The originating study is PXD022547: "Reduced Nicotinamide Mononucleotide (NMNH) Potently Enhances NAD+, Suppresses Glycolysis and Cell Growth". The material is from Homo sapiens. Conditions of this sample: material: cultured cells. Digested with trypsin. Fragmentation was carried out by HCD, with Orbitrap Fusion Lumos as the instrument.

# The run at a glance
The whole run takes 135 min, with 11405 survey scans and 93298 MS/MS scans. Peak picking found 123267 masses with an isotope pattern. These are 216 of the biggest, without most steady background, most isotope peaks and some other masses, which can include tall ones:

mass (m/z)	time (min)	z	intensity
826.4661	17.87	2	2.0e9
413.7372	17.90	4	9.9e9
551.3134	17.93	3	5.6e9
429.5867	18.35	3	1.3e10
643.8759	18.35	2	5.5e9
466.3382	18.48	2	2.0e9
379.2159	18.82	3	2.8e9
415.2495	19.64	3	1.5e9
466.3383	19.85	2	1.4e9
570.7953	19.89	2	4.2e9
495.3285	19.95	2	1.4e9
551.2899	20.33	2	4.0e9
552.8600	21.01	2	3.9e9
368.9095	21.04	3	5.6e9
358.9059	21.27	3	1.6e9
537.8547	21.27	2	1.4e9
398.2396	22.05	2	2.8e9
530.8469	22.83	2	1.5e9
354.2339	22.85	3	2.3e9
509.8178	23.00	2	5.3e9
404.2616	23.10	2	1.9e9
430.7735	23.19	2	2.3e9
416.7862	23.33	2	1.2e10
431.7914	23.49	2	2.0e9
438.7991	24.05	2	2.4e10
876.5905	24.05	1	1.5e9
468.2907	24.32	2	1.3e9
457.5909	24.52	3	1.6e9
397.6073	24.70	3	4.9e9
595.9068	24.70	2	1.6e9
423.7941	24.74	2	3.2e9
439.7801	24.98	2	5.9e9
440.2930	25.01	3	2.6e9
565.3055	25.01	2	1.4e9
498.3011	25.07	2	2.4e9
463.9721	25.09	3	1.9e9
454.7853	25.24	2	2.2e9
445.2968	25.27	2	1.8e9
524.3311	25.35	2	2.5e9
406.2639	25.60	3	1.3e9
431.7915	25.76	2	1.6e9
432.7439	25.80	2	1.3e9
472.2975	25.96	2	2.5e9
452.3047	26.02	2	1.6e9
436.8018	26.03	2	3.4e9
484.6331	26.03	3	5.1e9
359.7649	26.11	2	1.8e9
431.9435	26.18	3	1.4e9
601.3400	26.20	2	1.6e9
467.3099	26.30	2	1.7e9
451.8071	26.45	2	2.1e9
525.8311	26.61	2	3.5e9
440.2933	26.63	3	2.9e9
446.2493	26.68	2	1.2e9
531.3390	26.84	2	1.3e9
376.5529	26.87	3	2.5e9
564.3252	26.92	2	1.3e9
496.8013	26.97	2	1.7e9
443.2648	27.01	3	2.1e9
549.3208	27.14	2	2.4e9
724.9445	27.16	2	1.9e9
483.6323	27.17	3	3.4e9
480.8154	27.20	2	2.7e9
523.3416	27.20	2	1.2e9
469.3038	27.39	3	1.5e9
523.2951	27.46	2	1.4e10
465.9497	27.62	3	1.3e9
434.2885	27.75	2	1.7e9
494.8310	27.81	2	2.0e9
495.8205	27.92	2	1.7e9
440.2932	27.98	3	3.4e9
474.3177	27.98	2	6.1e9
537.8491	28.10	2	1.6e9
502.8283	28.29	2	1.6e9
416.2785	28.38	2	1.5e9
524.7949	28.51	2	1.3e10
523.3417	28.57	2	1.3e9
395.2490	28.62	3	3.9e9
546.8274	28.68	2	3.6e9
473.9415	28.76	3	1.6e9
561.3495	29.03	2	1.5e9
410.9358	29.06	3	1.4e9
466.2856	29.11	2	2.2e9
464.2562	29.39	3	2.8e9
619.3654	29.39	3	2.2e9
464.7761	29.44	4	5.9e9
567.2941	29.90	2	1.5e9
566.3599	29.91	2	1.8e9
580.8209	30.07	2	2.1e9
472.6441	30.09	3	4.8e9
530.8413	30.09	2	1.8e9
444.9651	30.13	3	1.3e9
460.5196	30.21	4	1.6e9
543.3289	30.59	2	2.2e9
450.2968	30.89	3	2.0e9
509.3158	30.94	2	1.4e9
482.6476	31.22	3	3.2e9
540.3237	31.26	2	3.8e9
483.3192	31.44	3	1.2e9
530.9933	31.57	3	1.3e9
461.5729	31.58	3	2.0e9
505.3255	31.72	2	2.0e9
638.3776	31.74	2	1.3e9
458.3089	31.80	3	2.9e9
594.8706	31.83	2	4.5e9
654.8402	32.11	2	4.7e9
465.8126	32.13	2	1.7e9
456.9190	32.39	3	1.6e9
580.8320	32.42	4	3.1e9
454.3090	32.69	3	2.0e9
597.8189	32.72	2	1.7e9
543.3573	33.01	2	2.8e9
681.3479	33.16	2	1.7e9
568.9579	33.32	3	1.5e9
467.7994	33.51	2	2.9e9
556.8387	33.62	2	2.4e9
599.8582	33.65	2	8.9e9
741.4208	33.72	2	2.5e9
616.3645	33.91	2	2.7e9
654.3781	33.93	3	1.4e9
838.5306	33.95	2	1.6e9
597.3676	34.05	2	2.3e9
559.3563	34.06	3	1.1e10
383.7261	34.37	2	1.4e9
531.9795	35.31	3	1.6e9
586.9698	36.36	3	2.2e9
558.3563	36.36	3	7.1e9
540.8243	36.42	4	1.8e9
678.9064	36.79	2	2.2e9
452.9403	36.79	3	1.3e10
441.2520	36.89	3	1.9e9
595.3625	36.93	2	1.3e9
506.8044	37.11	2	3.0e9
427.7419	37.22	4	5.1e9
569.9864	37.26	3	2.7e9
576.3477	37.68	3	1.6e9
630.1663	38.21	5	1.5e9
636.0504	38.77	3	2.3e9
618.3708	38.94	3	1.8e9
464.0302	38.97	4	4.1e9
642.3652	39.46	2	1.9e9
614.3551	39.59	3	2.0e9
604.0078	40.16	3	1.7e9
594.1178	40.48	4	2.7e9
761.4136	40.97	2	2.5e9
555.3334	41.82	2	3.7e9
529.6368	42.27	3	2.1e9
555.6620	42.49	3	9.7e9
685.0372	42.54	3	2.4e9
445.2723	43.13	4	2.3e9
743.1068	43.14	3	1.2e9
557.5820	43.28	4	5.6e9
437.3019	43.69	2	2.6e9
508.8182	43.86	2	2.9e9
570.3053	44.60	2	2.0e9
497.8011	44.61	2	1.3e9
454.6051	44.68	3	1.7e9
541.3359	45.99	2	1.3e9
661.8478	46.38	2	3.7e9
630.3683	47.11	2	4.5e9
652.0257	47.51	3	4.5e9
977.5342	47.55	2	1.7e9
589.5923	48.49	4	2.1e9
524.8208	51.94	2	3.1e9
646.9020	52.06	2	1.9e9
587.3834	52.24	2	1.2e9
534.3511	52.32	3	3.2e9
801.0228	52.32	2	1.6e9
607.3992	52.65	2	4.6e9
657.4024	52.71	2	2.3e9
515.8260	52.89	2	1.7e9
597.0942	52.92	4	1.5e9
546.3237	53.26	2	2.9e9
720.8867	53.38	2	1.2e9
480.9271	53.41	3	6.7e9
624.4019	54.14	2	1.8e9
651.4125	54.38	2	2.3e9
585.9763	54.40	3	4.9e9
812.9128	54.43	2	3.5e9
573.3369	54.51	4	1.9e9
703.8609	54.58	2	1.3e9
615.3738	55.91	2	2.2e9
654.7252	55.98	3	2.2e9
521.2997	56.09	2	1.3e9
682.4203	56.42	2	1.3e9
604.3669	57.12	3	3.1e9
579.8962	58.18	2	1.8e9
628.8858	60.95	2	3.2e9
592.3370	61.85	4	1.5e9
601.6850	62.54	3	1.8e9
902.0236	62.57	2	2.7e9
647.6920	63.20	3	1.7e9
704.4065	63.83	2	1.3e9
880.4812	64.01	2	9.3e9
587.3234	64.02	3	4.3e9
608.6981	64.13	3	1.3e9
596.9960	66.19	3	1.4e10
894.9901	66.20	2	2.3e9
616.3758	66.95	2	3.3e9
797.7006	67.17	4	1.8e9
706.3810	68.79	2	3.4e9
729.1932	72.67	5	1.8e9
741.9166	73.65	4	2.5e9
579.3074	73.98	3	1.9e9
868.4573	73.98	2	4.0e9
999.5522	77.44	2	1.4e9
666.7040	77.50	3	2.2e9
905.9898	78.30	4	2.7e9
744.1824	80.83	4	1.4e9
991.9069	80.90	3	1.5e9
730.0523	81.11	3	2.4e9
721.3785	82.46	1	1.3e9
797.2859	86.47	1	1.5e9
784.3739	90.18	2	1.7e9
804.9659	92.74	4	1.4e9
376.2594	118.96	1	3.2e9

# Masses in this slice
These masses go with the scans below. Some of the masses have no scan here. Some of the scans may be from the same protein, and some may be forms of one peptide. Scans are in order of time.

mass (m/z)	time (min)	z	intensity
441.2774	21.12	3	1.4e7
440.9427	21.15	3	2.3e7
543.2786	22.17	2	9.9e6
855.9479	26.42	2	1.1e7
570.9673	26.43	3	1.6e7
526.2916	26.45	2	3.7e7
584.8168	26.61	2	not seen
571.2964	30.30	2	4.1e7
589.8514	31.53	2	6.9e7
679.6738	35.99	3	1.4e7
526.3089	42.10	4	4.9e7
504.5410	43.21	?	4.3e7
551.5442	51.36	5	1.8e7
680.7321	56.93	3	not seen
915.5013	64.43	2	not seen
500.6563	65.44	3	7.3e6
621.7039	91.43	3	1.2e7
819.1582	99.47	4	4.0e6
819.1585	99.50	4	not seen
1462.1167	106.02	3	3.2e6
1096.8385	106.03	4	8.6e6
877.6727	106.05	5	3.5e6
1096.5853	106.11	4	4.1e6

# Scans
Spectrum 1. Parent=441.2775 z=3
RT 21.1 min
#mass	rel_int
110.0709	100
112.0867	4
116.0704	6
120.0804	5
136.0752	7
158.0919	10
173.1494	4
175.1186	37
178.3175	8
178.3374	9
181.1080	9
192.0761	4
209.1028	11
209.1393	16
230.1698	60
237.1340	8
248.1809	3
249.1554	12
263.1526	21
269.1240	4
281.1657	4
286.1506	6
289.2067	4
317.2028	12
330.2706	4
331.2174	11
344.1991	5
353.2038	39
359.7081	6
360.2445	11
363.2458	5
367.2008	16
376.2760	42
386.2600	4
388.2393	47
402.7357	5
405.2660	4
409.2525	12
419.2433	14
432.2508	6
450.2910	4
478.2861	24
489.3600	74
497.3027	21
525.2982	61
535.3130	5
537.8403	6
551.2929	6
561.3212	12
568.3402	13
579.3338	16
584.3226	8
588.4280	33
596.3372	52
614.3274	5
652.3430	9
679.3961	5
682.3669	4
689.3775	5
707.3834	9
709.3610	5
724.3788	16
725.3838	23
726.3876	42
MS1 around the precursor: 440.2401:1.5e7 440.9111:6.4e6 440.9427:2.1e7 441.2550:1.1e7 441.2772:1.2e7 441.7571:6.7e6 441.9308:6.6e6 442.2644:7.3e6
Assigned peaks: 376.2760 = y1+, 489.3600 = y2+, 588.4280 = y3+, 363.2458 = y4++, 317.2028 = b1+, 388.2393 = b2+, 525.2982 = b3+, 263.1526 = b3++, 596.3372 = b4+, 367.2008 = b5++, 289.2067 = a1+, 360.2445 = a2+, 497.3027 = a3+, 568.3402 = a4+, 181.1080 = internal-AH-CO, 209.1028 = internal-AH, 209.1393 = internal-HV-CO, 237.1340 = internal-HV, 110.0709 = Imm-H, 230.1698 = intact tag
Candidate peptides:
  (tmt)-SAHAHVLK(tmt) via the M+1 peak, probability 99%
Protein: DNA-binding protein RFX5 (RFX5, P48382)

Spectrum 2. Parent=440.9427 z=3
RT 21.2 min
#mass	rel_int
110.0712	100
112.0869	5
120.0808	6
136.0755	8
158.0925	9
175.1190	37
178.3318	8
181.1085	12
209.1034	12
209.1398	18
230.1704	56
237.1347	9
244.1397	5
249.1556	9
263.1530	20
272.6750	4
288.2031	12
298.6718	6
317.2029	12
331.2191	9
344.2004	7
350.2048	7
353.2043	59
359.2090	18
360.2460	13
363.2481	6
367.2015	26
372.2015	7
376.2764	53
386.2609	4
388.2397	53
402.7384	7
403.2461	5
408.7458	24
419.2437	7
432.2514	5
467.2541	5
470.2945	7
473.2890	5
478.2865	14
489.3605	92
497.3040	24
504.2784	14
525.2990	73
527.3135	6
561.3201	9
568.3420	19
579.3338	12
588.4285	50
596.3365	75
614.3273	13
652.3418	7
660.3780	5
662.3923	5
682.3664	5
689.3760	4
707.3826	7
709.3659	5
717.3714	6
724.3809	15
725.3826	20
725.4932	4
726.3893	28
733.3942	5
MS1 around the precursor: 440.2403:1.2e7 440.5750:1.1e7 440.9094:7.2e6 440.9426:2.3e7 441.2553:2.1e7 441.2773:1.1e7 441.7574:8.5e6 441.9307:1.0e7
Assigned peaks: 376.2764 = y1+, 489.3605 = y2+, 588.4285 = y3+, 725.4932 = y4+, 363.2481 = y4++, 317.2029 = b1+, 388.2397 = b2+, 525.2990 = b3+, 263.1530 = b3++, 596.3365 = b4+, 298.6718 = b4++, 733.3942 = b5+, 367.2015 = b5++, 360.2460 = a2+, 497.3040 = a3+, 568.3420 = a4+, 181.1085 = internal-AH-CO, 209.1034 = internal-AH, 209.1398 = internal-HV-CO, 237.1347 = internal-HV, 110.0712 = Imm-H, 230.1704 = intact tag
Candidate peptides:
  (tmt)-SAHAHVLK(tmt), probability 99%
Protein: DNA-binding protein RFX5 (RFX5, P48382)

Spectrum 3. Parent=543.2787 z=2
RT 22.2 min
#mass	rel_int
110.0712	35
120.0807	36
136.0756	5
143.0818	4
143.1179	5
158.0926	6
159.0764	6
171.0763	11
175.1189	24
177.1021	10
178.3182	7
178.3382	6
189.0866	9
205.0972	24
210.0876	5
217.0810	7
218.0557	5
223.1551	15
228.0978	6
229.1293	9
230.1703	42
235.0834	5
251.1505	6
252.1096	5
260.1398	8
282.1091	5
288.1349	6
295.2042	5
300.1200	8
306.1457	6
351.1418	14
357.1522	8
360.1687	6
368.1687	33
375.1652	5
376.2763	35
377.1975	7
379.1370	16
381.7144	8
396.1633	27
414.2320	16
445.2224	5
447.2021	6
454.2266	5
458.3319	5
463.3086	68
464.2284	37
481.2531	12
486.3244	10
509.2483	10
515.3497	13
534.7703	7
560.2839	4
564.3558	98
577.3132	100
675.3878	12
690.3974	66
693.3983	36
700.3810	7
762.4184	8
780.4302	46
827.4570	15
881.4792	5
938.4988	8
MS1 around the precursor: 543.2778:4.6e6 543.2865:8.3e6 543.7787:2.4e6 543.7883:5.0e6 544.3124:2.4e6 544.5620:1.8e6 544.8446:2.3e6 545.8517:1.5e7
Assigned peaks: 175.1189 = y1+, 377.1975 = y3+, 464.2284 = y4+, 577.3132 = y5+, 690.3974 = y6+, 827.4570 = y7+, 414.2320 = y7++, 396.1633 = b4+, 509.2483 = b5+, 158.0926 = y1-NH3+, 229.1293 = y2-NH3+, 360.1687 = y3-NH3+, 447.2021 = y4-NH3+, 560.2839 = y5-NH3+, 379.1370 = b4-NH3+, 368.1687 = a4+, 481.2531 = a5+, 534.7703 = p-NH3++, 110.0712 = Imm-H
Candidate peptides:
  SGNHILSMAR, probability 99%
Protein: Copine-8 (CPNE8, Q86YQ8)

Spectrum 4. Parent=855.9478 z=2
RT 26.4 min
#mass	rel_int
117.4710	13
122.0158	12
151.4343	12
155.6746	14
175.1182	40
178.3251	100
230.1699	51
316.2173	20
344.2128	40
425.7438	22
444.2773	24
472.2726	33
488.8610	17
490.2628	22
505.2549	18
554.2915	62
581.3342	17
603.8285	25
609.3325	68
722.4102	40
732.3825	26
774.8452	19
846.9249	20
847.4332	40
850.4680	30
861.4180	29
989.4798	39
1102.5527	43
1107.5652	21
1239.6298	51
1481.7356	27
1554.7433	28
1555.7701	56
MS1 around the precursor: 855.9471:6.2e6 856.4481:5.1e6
Assigned peaks: 175.1182 = y1+, 505.2549 = y4+, 732.3825 = y6+, 861.4180 = y7+, 989.4798 = y8+, 1102.5527 = y9+, 1239.6298 = y10+, 344.2128 = b1+, 472.2726 = b2+, 609.3325 = b3+, 722.4102 = b4+, 850.4680 = b5+, 490.2628 = b6++, 1107.5652 = b7+, 554.2915 = b7++, 603.8285 = b8++, 316.2173 = a1+, 444.2773 = a2+, 581.3342 = a3+, 847.4332 = p-NH3++, 230.1699 = intact tag
Candidate peptides:
  (tmt)-NQHLQEQVAMQR, probability 99%
Protein: Kinesin-like protein KIFC3 (KIFC3, Q9BVG8)

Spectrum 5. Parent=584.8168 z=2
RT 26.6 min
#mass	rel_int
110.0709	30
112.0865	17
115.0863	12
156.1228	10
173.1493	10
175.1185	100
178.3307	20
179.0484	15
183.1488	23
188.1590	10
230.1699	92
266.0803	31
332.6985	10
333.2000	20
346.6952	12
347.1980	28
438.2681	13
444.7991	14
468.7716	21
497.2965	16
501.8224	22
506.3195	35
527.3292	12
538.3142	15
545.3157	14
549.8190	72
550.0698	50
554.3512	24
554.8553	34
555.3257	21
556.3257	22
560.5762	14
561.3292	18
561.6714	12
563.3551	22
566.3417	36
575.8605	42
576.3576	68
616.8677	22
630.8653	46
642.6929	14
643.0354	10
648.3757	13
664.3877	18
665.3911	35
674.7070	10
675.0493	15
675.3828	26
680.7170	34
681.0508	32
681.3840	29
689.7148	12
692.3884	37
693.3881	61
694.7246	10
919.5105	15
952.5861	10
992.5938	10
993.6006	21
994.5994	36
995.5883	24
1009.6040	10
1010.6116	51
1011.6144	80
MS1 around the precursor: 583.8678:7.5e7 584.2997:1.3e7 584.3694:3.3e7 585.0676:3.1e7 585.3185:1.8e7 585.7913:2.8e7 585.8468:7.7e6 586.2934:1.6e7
Assigned peaks: nothing assigned
Candidate peptides: none found

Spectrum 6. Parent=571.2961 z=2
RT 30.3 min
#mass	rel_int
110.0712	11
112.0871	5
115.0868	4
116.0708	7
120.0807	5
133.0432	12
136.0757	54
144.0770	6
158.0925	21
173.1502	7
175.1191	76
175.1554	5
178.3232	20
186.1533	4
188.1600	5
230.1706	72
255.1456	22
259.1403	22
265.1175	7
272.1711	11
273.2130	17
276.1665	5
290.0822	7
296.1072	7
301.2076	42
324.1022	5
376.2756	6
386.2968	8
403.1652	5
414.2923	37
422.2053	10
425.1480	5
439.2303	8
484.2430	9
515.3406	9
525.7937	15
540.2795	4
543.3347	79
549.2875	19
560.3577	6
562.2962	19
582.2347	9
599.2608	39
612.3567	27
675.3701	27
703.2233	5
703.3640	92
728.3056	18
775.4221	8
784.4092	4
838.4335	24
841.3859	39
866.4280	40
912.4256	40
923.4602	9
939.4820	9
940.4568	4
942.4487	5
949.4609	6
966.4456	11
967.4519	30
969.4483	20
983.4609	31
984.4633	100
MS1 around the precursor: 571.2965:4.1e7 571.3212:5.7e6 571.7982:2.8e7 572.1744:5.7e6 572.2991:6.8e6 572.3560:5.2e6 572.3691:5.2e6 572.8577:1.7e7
Assigned peaks: 175.1191 = y1+, 276.1665 = y2+, 439.2303 = y3+, 599.2608 = y4+, 728.3056 = y5+, 841.3859 = y6+, 301.2076 = b1+, 414.2923 = b2+, 543.3347 = b3+, 703.3640 = b4+, 866.4280 = b5+, 158.0925 = y1-NH3+, 259.1403 = y2-NH3+, 422.2053 = y3-NH3+, 582.2347 = y4-NH3+, 949.4609 = b6-H2O+, 273.2130 = a1+, 386.2968 = a2+, 515.3406 = a3+, 675.3701 = a4+, 838.4335 = a5+, 562.2962 = p-H2O++, 265.1175 = internal-YT, 290.0822 = internal-EC(cam), 296.1072 = internal-C(cam)Y-CO, 324.1022 = internal-C(cam)Y, 403.1652 = internal-IEC(cam), 425.1480 = internal-C(cam)YT, 112.0871 = Imm-R-NH3, 133.0432 = Imm-C(cam), 136.0757 = Imm-Y, 230.1706 = intact tag
Candidate peptides:
  (tmt)-AIEC(cam)YTR, probability 99%
Protein: RNA polymerase II-associated protein 3 (RPAP3, Q9H6T3)

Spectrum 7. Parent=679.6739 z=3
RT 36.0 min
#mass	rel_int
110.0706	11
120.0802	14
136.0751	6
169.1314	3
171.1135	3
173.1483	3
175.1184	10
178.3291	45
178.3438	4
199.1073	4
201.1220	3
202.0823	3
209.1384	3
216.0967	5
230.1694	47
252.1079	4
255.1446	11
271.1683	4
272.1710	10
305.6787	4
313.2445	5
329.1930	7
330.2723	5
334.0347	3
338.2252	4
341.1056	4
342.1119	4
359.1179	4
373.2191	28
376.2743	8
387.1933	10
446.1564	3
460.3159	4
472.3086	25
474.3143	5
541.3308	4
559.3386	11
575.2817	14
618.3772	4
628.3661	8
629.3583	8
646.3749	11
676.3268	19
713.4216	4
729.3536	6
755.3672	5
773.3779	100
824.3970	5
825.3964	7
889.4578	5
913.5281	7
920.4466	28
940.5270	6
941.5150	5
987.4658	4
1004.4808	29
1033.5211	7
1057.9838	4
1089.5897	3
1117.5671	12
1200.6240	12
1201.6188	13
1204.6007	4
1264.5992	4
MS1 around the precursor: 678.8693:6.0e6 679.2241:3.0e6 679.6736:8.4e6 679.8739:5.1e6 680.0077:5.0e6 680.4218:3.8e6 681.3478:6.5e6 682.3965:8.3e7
Assigned peaks: 175.1184 = y1+, 272.1710 = y2+, 373.2191 = y3+, 575.2817 = y5+, 676.3268 = y6+, 773.3779 = y7+, 387.1933 = y7++, 920.4466 = y8+, 1033.5211 = y9+, 472.3086 = b2+, 559.3386 = b3+, 646.3749 = b4+, 889.4578 = b6+, 1004.4808 = b7+, 1117.5671 = b8+, 255.1446 = y2-NH3+, 755.3672 = y7-H2O+, 541.3308 = b3-H2O+, 271.1683 = b3-H2O++, 628.3661 = b4-H2O+, 987.4658 = b7-NH3+, 824.3970 = b13-NH3++, 330.2723 = a1+, 618.3772 = a4+, 171.1135 = internal-PT-CO, 199.1073 = internal-PT, 202.0823 = internal-NS, 216.0967 = internal-SQ, 359.1179 = internal-QDD, 120.0802 = Imm-F, 230.1694 = intact tag
Candidate peptides:
  K(tmt)NSSQDDLFPTSDTPR, probability 98%
Protein: RNA polymerase II-associated protein 3 (RPAP3, Q9H6T3)

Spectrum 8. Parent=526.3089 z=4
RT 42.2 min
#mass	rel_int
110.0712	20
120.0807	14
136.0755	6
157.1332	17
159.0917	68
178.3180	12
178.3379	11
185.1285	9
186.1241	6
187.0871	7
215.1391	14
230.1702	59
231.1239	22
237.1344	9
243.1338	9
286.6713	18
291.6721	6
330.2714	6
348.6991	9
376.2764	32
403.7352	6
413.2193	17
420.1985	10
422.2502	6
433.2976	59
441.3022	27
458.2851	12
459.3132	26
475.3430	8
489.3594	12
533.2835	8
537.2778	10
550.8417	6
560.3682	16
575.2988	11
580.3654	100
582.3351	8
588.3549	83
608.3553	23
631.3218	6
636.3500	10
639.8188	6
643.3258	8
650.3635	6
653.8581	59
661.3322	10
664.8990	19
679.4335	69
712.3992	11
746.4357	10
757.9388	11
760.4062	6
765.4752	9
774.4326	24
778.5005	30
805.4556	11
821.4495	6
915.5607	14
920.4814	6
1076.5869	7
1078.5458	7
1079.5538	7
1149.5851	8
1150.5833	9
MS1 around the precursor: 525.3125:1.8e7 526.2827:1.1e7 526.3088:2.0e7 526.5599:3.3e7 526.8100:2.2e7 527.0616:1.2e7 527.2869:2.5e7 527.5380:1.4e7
Assigned peaks: nothing assigned
Candidate peptides: no reliable match

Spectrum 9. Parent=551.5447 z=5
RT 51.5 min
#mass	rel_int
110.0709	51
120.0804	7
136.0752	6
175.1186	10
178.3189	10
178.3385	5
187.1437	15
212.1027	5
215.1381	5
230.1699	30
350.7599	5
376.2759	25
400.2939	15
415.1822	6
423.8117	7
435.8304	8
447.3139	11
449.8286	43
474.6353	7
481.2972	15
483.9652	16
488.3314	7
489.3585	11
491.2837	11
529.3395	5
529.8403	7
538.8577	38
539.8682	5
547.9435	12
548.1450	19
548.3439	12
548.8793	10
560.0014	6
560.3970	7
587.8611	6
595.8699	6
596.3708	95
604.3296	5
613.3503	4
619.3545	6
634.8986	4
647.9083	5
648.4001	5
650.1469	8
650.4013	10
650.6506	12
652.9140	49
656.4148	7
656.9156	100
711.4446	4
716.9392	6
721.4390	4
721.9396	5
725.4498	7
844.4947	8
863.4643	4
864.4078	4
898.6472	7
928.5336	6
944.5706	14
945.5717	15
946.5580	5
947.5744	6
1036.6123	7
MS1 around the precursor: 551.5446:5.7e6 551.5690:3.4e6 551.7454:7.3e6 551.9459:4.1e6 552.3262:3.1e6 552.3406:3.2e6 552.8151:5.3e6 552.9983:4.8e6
Assigned peaks: 376.2759 = y1+, 489.3585 = y2+, 423.8117 = y3++, 488.3314 = y4++, 538.8577 = y5++, 596.3708 = y6++, 652.9140 = y7++, 721.4390 = y8++, 481.2972 = y8+++, 928.5336 = y12++, 619.3545 = y12+++, 350.7599 = b2++, 400.2939 = b3++, 898.6472 = b4+, 449.8286 = b4++, 548.8793 = b6++, 656.9156 = b8++, 725.4498 = b9++, 483.9652 = b9+++, 560.0014 = b11+++, 587.8611 = y6-NH3++, 539.8682 = b6-H2O++, 647.9083 = b8-H2O++, 648.4001 = b8-NH3++, 716.9392 = b9-NH3++, 547.9435 = p-H2O^5, 548.1450 = p-NH3^5, 415.1822 = internal-PTTD, 110.0709 = Imm-H, 230.1699 = intact tag, 548.3439 = p-NH3^5 isotope, 721.9396 = y8++ isotope
Candidate peptides:
  (tmt)-LK(tmt)VVPTTDHIDTEK(tmt)LK(tmt), probability 99%
Protein: TIP41-like protein (TIPRL, O75663)

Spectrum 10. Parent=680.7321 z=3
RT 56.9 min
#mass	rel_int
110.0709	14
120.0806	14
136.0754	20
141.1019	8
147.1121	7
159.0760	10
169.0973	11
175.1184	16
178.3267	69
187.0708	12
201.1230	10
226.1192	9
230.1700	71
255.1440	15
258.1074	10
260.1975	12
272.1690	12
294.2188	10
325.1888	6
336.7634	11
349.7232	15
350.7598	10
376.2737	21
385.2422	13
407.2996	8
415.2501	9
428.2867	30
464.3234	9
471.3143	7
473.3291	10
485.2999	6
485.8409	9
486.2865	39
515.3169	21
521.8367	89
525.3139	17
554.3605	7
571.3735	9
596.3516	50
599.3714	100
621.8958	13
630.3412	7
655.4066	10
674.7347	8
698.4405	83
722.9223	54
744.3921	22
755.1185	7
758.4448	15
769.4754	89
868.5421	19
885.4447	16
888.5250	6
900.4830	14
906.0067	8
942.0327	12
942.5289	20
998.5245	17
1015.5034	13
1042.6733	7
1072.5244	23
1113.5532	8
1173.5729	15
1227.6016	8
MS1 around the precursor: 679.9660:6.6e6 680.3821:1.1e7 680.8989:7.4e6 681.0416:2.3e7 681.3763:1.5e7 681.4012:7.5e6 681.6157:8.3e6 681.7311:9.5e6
Assigned peaks: 175.1184 = y1+, 272.1690 = y2+, 525.3139 = y5+, 596.3516 = y6+, 885.4447 = y9+, 998.5245 = y10+, 1113.5532 = y11+, 1227.6016 = y12+, 294.2188 = b1++, 350.7598 = b2++, 407.2996 = b3++, 464.3234 = b4++, 1042.6733 = b5+, 521.8367 = b5++, 621.8958 = b7++, 722.9223 = b9++, 758.4448 = b10++, 255.1440 = y2-NH3+, 674.7347 = p-H2O+++, 226.1192 = internal-APG, 325.1888 = internal-APGV, 230.1700 = intact tag
Candidate peptides:
  (tmt)-K(tmt)ILNDLSSDAPGVPR, probability 99%
Protein: Cyclic AMP-responsive element-binding protein 1 (CREB1, P16220)

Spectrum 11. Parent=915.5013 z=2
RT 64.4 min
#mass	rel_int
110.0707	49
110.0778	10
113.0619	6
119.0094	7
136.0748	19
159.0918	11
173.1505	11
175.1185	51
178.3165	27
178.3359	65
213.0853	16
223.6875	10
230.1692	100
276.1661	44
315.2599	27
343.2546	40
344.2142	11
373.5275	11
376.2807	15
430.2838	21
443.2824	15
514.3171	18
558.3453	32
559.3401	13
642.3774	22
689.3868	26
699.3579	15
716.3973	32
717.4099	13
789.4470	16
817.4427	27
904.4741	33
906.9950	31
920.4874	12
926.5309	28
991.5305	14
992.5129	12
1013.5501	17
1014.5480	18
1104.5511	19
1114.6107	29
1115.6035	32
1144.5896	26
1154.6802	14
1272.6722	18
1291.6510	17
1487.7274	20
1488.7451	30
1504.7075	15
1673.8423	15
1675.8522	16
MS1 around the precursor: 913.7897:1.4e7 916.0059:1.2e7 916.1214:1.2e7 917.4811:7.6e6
Assigned peaks: 175.1185 = y1+, 276.1661 = y2+, 716.3973 = y6+, 926.5309 = y8+, 1013.5501 = y9+, 1272.6722 = y11+, 1487.7274 = y13+, 343.2546 = b1+, 430.2838 = b2+, 558.3453 = b3+, 689.3868 = b4+, 817.4427 = b5+, 904.4741 = b6+, 1114.6107 = b8+, 699.3579 = y6-NH3+, 315.2599 = a1+, 789.4470 = a5+, 906.9950 = p-NH3++, 230.1692 = intact tag, 1014.5480 = y9+ isotope
Candidate peptides:
  (tmt)-LSQMQSPIPLTETR, probability 99%
Protein: Cytoplasmic tRNA 2-thiolation protein 2 (CTU2, Q2VPK5)

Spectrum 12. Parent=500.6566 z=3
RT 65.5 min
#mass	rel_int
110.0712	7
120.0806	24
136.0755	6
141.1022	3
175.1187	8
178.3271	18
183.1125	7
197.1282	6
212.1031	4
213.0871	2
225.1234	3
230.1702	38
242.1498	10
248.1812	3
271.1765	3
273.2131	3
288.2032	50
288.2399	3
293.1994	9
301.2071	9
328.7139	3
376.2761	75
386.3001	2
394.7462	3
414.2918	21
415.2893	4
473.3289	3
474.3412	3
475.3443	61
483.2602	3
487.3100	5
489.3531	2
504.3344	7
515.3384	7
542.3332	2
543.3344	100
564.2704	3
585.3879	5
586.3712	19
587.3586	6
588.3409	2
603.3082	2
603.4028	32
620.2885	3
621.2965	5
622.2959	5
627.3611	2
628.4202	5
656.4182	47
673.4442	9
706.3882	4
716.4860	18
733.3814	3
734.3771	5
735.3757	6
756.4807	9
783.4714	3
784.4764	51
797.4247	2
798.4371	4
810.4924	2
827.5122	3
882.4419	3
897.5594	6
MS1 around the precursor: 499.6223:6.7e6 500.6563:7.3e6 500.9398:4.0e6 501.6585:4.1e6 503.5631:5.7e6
Assigned peaks: 376.2761 = y1+, 475.3443 = y2+, 603.4028 = y3+, 716.4860 = y4+, 301.2071 = b1+, 414.2918 = b2+, 543.3344 = b3+, 656.4182 = b4+, 784.4764 = b5+, 897.5594 = b6+, 585.3879 = y3-H2O+, 586.3712 = y3-NH3+, 827.5122 = y5-NH3+, 273.2131 = a1+, 386.3001 = a2+, 515.3384 = a3+, 628.4202 = a4+, 756.4807 = a5+, 242.1498 = internal-LQ, 230.1702 = intact tag
Candidate peptides:
  (tmt)-AIELQLQVK(tmt), probability 99%
Protein: RNA polymerase II-associated protein 3 (RPAP3, Q9H6T3)

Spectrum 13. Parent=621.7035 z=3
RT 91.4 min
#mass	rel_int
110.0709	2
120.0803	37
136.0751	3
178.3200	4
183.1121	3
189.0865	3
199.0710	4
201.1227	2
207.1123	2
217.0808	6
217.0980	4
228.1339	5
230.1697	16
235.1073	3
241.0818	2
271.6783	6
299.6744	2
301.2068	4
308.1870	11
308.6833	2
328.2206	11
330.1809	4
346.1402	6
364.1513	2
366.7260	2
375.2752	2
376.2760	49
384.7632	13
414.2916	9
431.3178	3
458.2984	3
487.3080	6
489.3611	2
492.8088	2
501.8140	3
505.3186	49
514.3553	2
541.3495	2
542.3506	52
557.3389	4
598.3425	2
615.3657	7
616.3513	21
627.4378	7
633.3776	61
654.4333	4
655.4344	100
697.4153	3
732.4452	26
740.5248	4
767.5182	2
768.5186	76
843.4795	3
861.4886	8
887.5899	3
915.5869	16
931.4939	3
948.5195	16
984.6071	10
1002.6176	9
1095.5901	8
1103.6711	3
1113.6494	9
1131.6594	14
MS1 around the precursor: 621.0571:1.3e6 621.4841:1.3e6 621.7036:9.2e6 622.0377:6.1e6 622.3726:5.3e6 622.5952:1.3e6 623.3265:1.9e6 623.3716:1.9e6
Assigned peaks: 376.2760 = y1+, 505.3186 = y2+, 633.3776 = y3+, 732.4452 = y4+, 366.7260 = y4++, 861.4886 = y5+, 948.5195 = y6+, 1095.5901 = y7+, 301.2068 = b1+, 414.2916 = b2+, 542.3506 = b3+, 655.4344 = b4+, 768.5186 = b5+, 915.5869 = b6+, 1002.6176 = b7+, 1131.6594 = b8+, 487.3080 = y2-H2O+, 615.3657 = y3-H2O+, 616.3513 = y3-NH3+, 308.1870 = y3-H2O++, 843.4795 = y5-H2O+, 931.4939 = y6-NH3+, 984.6071 = b7-H2O+, 1113.6494 = b8-H2O+, 514.3553 = a3+, 627.4378 = a4+, 740.5248 = a5+, 887.5899 = a6+, 1103.6711 = a8+, 189.0865 = internal-SE-CO, 199.0710 = internal-SE-H2O, 207.1123 = internal-FS-CO, 217.0808 = internal-SE, 217.0980 = internal-FS-H2O, 228.1339 = internal-VQ, 235.1073 = internal-FS, 346.1402 = internal-FSE-H2O, 364.1513 = internal-FSE, 120.0803 = Imm-F, 230.1697 = intact tag
Candidate peptides:
  (tmt)-ALQLLFSEVQEK(tmt), probability 99%
Protein: Kinesin-like protein KIFC3 (KIFC3, Q9BVG8)

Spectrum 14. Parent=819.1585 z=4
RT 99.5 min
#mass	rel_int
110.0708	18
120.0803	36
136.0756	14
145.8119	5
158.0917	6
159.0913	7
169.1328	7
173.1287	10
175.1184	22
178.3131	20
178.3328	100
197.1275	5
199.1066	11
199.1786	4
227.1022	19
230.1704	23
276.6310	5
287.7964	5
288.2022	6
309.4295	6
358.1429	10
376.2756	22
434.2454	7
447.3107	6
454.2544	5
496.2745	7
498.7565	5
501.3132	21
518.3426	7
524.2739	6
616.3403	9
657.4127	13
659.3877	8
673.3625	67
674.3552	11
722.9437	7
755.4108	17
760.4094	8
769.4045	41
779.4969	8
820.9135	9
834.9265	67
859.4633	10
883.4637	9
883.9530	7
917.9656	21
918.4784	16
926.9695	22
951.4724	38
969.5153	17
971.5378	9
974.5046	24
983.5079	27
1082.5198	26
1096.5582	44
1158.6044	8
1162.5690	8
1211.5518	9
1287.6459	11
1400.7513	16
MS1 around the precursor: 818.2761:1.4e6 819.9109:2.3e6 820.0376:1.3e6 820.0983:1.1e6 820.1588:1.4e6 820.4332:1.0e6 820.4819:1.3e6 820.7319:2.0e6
Assigned peaks: 175.1184 = y1+, 288.2022 = y2+, 501.3132 = y4+, 616.3403 = y5+, 673.3625 = y6+, 951.4724 = y8+, 1082.5198 = y9+, 1211.5518 = y10+, 859.4633 = b6+, 1400.7513 = b11+, 769.4045 = b12++, 834.9265 = b13++, 926.9695 = b15++, 983.5079 = b16++, 1096.5582 = b18++, 158.0917 = y1-NH3+, 917.9656 = b15-H2O++, 974.5046 = b16-H2O++, 199.1066 = internal-PE-CO, 227.1022 = internal-PE, 358.1429 = internal-PEM, 524.2739 = internal-PSLPE, 657.4127 = internal-K(tmt)LAD, 110.0708 = Imm-H, 120.0803 = Imm-F, 230.1704 = intact tag
Candidate peptides:
  SADVEK(tmt)LADELHMPSLPEMMFGDNVLR, probability 99%
Protein: TIP41-like protein (TIPRL, O75663)

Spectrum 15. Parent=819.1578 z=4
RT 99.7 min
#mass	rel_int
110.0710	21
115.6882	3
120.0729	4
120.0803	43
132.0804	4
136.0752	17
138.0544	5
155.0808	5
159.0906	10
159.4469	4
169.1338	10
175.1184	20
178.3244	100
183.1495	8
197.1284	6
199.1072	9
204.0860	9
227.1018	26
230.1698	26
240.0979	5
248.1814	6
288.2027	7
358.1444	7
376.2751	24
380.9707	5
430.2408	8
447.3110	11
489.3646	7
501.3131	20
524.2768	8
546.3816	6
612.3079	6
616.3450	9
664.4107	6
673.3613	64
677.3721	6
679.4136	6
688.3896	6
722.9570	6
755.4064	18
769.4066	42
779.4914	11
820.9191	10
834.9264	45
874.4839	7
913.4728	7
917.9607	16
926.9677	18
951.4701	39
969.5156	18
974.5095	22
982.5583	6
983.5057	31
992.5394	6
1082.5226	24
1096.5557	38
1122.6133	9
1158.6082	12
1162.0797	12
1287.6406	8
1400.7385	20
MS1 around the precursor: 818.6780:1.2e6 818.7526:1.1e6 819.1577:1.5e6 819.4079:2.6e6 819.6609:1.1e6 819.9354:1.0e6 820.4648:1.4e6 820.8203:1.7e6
The same precursor as scan 14 and at about the same time. Recurring here: scan 14's b16++, b18++, y1+, y2+, y4+, y5+, y6+ and y8+.
Assigned peaks: 175.1184 = y1+, 288.2027 = y2+, 501.3131 = y4+, 616.3450 = y5+, 673.3613 = y6+, 951.4701 = y8+, 430.2408 = b6++, 1158.6082 = b9+, 1400.7385 = b11+, 769.4066 = b12++, 834.9264 = b13++, 926.9677 = b15++, 983.5057 = b16++, 1096.5557 = b18++, 1162.0797 = b19++, 917.9607 = b15-H2O++, 974.5095 = b16-H2O++, 199.1072 = internal-PE-CO, 227.1018 = internal-PE, 358.1444 = internal-PEM, 110.0710 = Imm-H, 120.0803 = Imm-F, 230.1698 = intact tag
Candidate peptides:
  SADVEK(tmt)LADELHMPSLPEMMFGDNVLR, probability 99%
Protein: TIP41-like protein (TIPRL, O75663)

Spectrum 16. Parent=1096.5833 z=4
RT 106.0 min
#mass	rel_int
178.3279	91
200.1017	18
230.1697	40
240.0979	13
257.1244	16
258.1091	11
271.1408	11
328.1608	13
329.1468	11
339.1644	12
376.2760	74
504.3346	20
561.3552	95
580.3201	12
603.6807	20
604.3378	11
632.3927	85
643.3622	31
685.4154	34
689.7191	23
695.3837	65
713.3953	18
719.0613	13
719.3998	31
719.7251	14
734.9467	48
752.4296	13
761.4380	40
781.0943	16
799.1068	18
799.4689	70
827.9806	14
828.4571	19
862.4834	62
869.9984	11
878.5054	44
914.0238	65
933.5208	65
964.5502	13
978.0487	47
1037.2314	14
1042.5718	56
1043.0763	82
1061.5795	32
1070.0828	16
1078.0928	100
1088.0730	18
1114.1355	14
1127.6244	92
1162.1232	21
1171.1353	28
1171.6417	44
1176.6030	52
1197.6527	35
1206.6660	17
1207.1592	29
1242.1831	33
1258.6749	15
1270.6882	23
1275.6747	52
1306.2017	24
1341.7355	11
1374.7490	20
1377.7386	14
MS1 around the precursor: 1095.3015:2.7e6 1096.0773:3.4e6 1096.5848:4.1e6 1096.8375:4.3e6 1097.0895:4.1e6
Assigned peaks: 376.2760 = y1+, 504.3346 = y2+, 561.3552 = y3+, 632.3927 = y4+, 761.4380 = y5+, 862.4834 = y6+, 933.5208 = y7+, 1061.5795 = y8+, 1176.6030 = y9+, 1275.6747 = y10+, 1374.7490 = y11+, 643.3622 = b4+, 685.4154 = b8++, 734.9467 = b9++, 799.4689 = b10++, 827.9806 = b11++, 878.5054 = b12++, 914.0238 = b13++, 978.0487 = b14++, 1042.5718 = b15++, 1078.0928 = b16++, 1127.6244 = b17++, 1171.1353 = b18++, 1206.6660 = b19++, 1242.1831 = b20++, 1270.6882 = b21++, 1306.2017 = b22++, 1341.7355 = b23++, 869.9984 = b12-NH3++, 1197.6527 = b19-H2O++, 200.1017 = internal-AQ, 240.0979 = internal-QE-H2O, 257.1244 = internal-QQ, 258.1091 = internal-QE, 271.1408 = internal-AAQ, 328.1608 = internal-AQQ, 329.1468 = internal-AQE, 230.1697 = intact tag, 1043.0763 = b15++ isotope, 1171.6417 = b18++ isotope, 1207.1592 = b19++ isotope
Candidate peptides:
  (tmt)-GLQDLK(tmt)QQVEGTAQEAVSAAGAAAQQVVDQATEAGQK(tmt), probability 99%
Protein: Adipogenesis regulatory factor (ADIRF, Q15847)

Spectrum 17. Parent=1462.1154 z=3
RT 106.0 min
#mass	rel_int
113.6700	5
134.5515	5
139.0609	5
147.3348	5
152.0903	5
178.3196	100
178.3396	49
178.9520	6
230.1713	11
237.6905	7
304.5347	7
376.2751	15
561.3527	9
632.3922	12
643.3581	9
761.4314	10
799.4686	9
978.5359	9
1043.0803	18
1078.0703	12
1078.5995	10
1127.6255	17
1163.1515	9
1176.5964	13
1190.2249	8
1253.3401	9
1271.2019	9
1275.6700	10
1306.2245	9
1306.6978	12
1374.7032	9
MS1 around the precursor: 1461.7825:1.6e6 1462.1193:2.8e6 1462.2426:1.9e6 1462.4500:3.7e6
Assigned peaks: 376.2751 = y1+, 561.3527 = y3+, 632.3922 = y4+, 761.4314 = y5+, 1176.5964 = y9+, 1275.6700 = y10+, 643.3581 = b4+, 799.4686 = b10++, 1127.6255 = b17++, 230.1713 = intact tag
Candidate peptides:
  (tmt)-GLQDLK(tmt)QQVEGTAQEAVSAAGAAAQQVVDQATEAGQK(tmt) via the M+1 peak, probability 90%
Protein: Adipogenesis regulatory factor (ADIRF, Q15847)

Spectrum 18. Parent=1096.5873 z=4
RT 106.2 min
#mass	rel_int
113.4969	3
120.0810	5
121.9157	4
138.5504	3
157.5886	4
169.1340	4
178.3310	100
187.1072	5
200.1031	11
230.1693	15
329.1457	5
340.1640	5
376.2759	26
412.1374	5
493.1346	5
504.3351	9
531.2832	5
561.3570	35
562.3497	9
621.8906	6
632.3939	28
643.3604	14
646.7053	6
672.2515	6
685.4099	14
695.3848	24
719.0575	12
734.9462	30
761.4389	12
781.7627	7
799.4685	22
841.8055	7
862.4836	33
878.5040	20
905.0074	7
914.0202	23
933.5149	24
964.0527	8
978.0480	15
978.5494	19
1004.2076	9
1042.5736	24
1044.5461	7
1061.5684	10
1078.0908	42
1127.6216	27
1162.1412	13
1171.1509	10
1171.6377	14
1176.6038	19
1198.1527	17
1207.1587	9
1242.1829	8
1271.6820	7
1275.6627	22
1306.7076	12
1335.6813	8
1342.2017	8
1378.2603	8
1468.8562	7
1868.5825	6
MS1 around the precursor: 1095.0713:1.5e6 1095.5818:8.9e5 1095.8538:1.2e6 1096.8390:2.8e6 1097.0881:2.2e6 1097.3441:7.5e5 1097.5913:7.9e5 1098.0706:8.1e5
The same precursor as scan 16 and at about the same time. The peaks in common include that scan's y3+, y4+, y5+, y6+, y7+, y8+, y9+ and y10+.
Assigned peaks: 376.2759 = y1+, 504.3351 = y2+, 561.3570 = y3+, 632.3939 = y4+, 761.4389 = y5+, 862.4836 = y6+, 933.5149 = y7+, 1061.5684 = y8+, 531.2832 = y8++, 1176.6038 = y9+, 1275.6627 = y10+, 643.3604 = b4+, 685.4099 = b8++, 734.9462 = b9++, 799.4685 = b10++, 878.5040 = b12++, 914.0202 = b13++, 978.0480 = b14++, 1042.5736 = b15++, 1078.0908 = b16++, 1127.6216 = b17++, 1171.1509 = b18++, 1242.1829 = b20++, 1044.5461 = y8-NH3+, 905.0074 = b13-H2O++, 1162.1412 = b18-H2O++, 1198.1527 = b19-NH3++, 187.1072 = internal-VS, 200.1031 = internal-AQ, 329.1457 = internal-AQE, 230.1693 = intact tag, 978.5494 = b14++ isotope
Candidate peptides:
  (tmt)-GLQDLK(tmt)QQVEGTAQEAVSAAGAAAQQVVDQATEAGQK(tmt), probability 99%
Protein: Adipogenesis regulatory factor (ADIRF, Q15847)

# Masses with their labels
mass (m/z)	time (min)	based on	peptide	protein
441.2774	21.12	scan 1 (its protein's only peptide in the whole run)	(tmt)-SAHAHVLK(tmt) via the M+1 peak	RFX5 (rests on one peptide)
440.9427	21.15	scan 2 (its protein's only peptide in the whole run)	(tmt)-SAHAHVLK(tmt)	RFX5 (rests on one peptide)
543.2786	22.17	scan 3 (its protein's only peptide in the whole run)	SGNHILSMAR	CPNE8 (rests on one peptide)
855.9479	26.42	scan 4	(tmt)-NQHLQEQVAMQR	KIFC3
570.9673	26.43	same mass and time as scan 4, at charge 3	(tmt)-NQHLQEQVAMQR	KIFC3
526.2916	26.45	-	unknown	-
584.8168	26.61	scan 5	unknown	-
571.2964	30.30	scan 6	(tmt)-AIEC(cam)YTR	RPAP3
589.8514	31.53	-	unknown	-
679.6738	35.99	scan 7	K(tmt)NSSQDDLFPTSDTPR	RPAP3
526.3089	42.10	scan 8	unknown	-
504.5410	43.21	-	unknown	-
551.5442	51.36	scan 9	(tmt)-LK(tmt)VVPTTDHIDTEK(tmt)LK(tmt)	TIPRL
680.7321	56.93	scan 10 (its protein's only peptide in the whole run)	(tmt)-K(tmt)ILNDLSSDAPGVPR	CREB1 (rests on one peptide)
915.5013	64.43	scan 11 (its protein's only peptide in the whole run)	(tmt)-LSQMQSPIPLTETR	CTU2 (rests on one peptide)
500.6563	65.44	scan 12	(tmt)-AIELQLQVK(tmt)	RPAP3
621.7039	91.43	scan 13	(tmt)-ALQLLFSEVQEK(tmt)	KIFC3
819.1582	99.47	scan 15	SADVEK(tmt)LADELHMPSLPEMMFGDNVLR	TIPRL
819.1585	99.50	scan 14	SADVEK(tmt)LADELHMPSLPEMMFGDNVLR	TIPRL
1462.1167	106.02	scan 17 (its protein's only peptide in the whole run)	(tmt)-GLQDLK(tmt)QQVEGTAQEAVSAAGAAAQQVVDQATEAGQK(tmt) via the M+1 peak	ADIRF (rests on one peptide)
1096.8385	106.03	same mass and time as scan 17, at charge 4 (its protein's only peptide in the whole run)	(tmt)-GLQDLK(tmt)QQVEGTAQEAVSAAGAAAQQVVDQATEAGQK(tmt) via the M+1 peak	ADIRF (rests on one peptide)
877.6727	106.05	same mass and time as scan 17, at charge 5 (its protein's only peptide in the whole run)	(tmt)-GLQDLK(tmt)QQVEGTAQEAVSAAGAAAQQVVDQATEAGQK(tmt) via the M+1 peak	ADIRF (rests on one peptide)
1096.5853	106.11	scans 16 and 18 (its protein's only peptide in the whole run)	(tmt)-GLQDLK(tmt)QQVEGTAQEAVSAAGAAAQQVVDQATEAGQK(tmt)	ADIRF (rests on one peptide)

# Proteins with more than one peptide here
- Scans 4 and 13: 2 peptides of Kinesin-like protein KIFC3 (KIFC3, Q9BVG8). These scans cover residues 279-290 and 551-562 of its 833 residues.
- Scans 6, 7 and 12: 3 peptides of RNA polymerase II-associated protein 3 (RPAP3, Q9H6T3). These scans cover residues 7-15, 301-307 and 478-493 of its 665 residues.
- Scans 9, 14 and 15: 2 peptides of TIP41-like protein (TIPRL, O75663). These scans cover residues 30-56 and 127-142 of its 272 residues.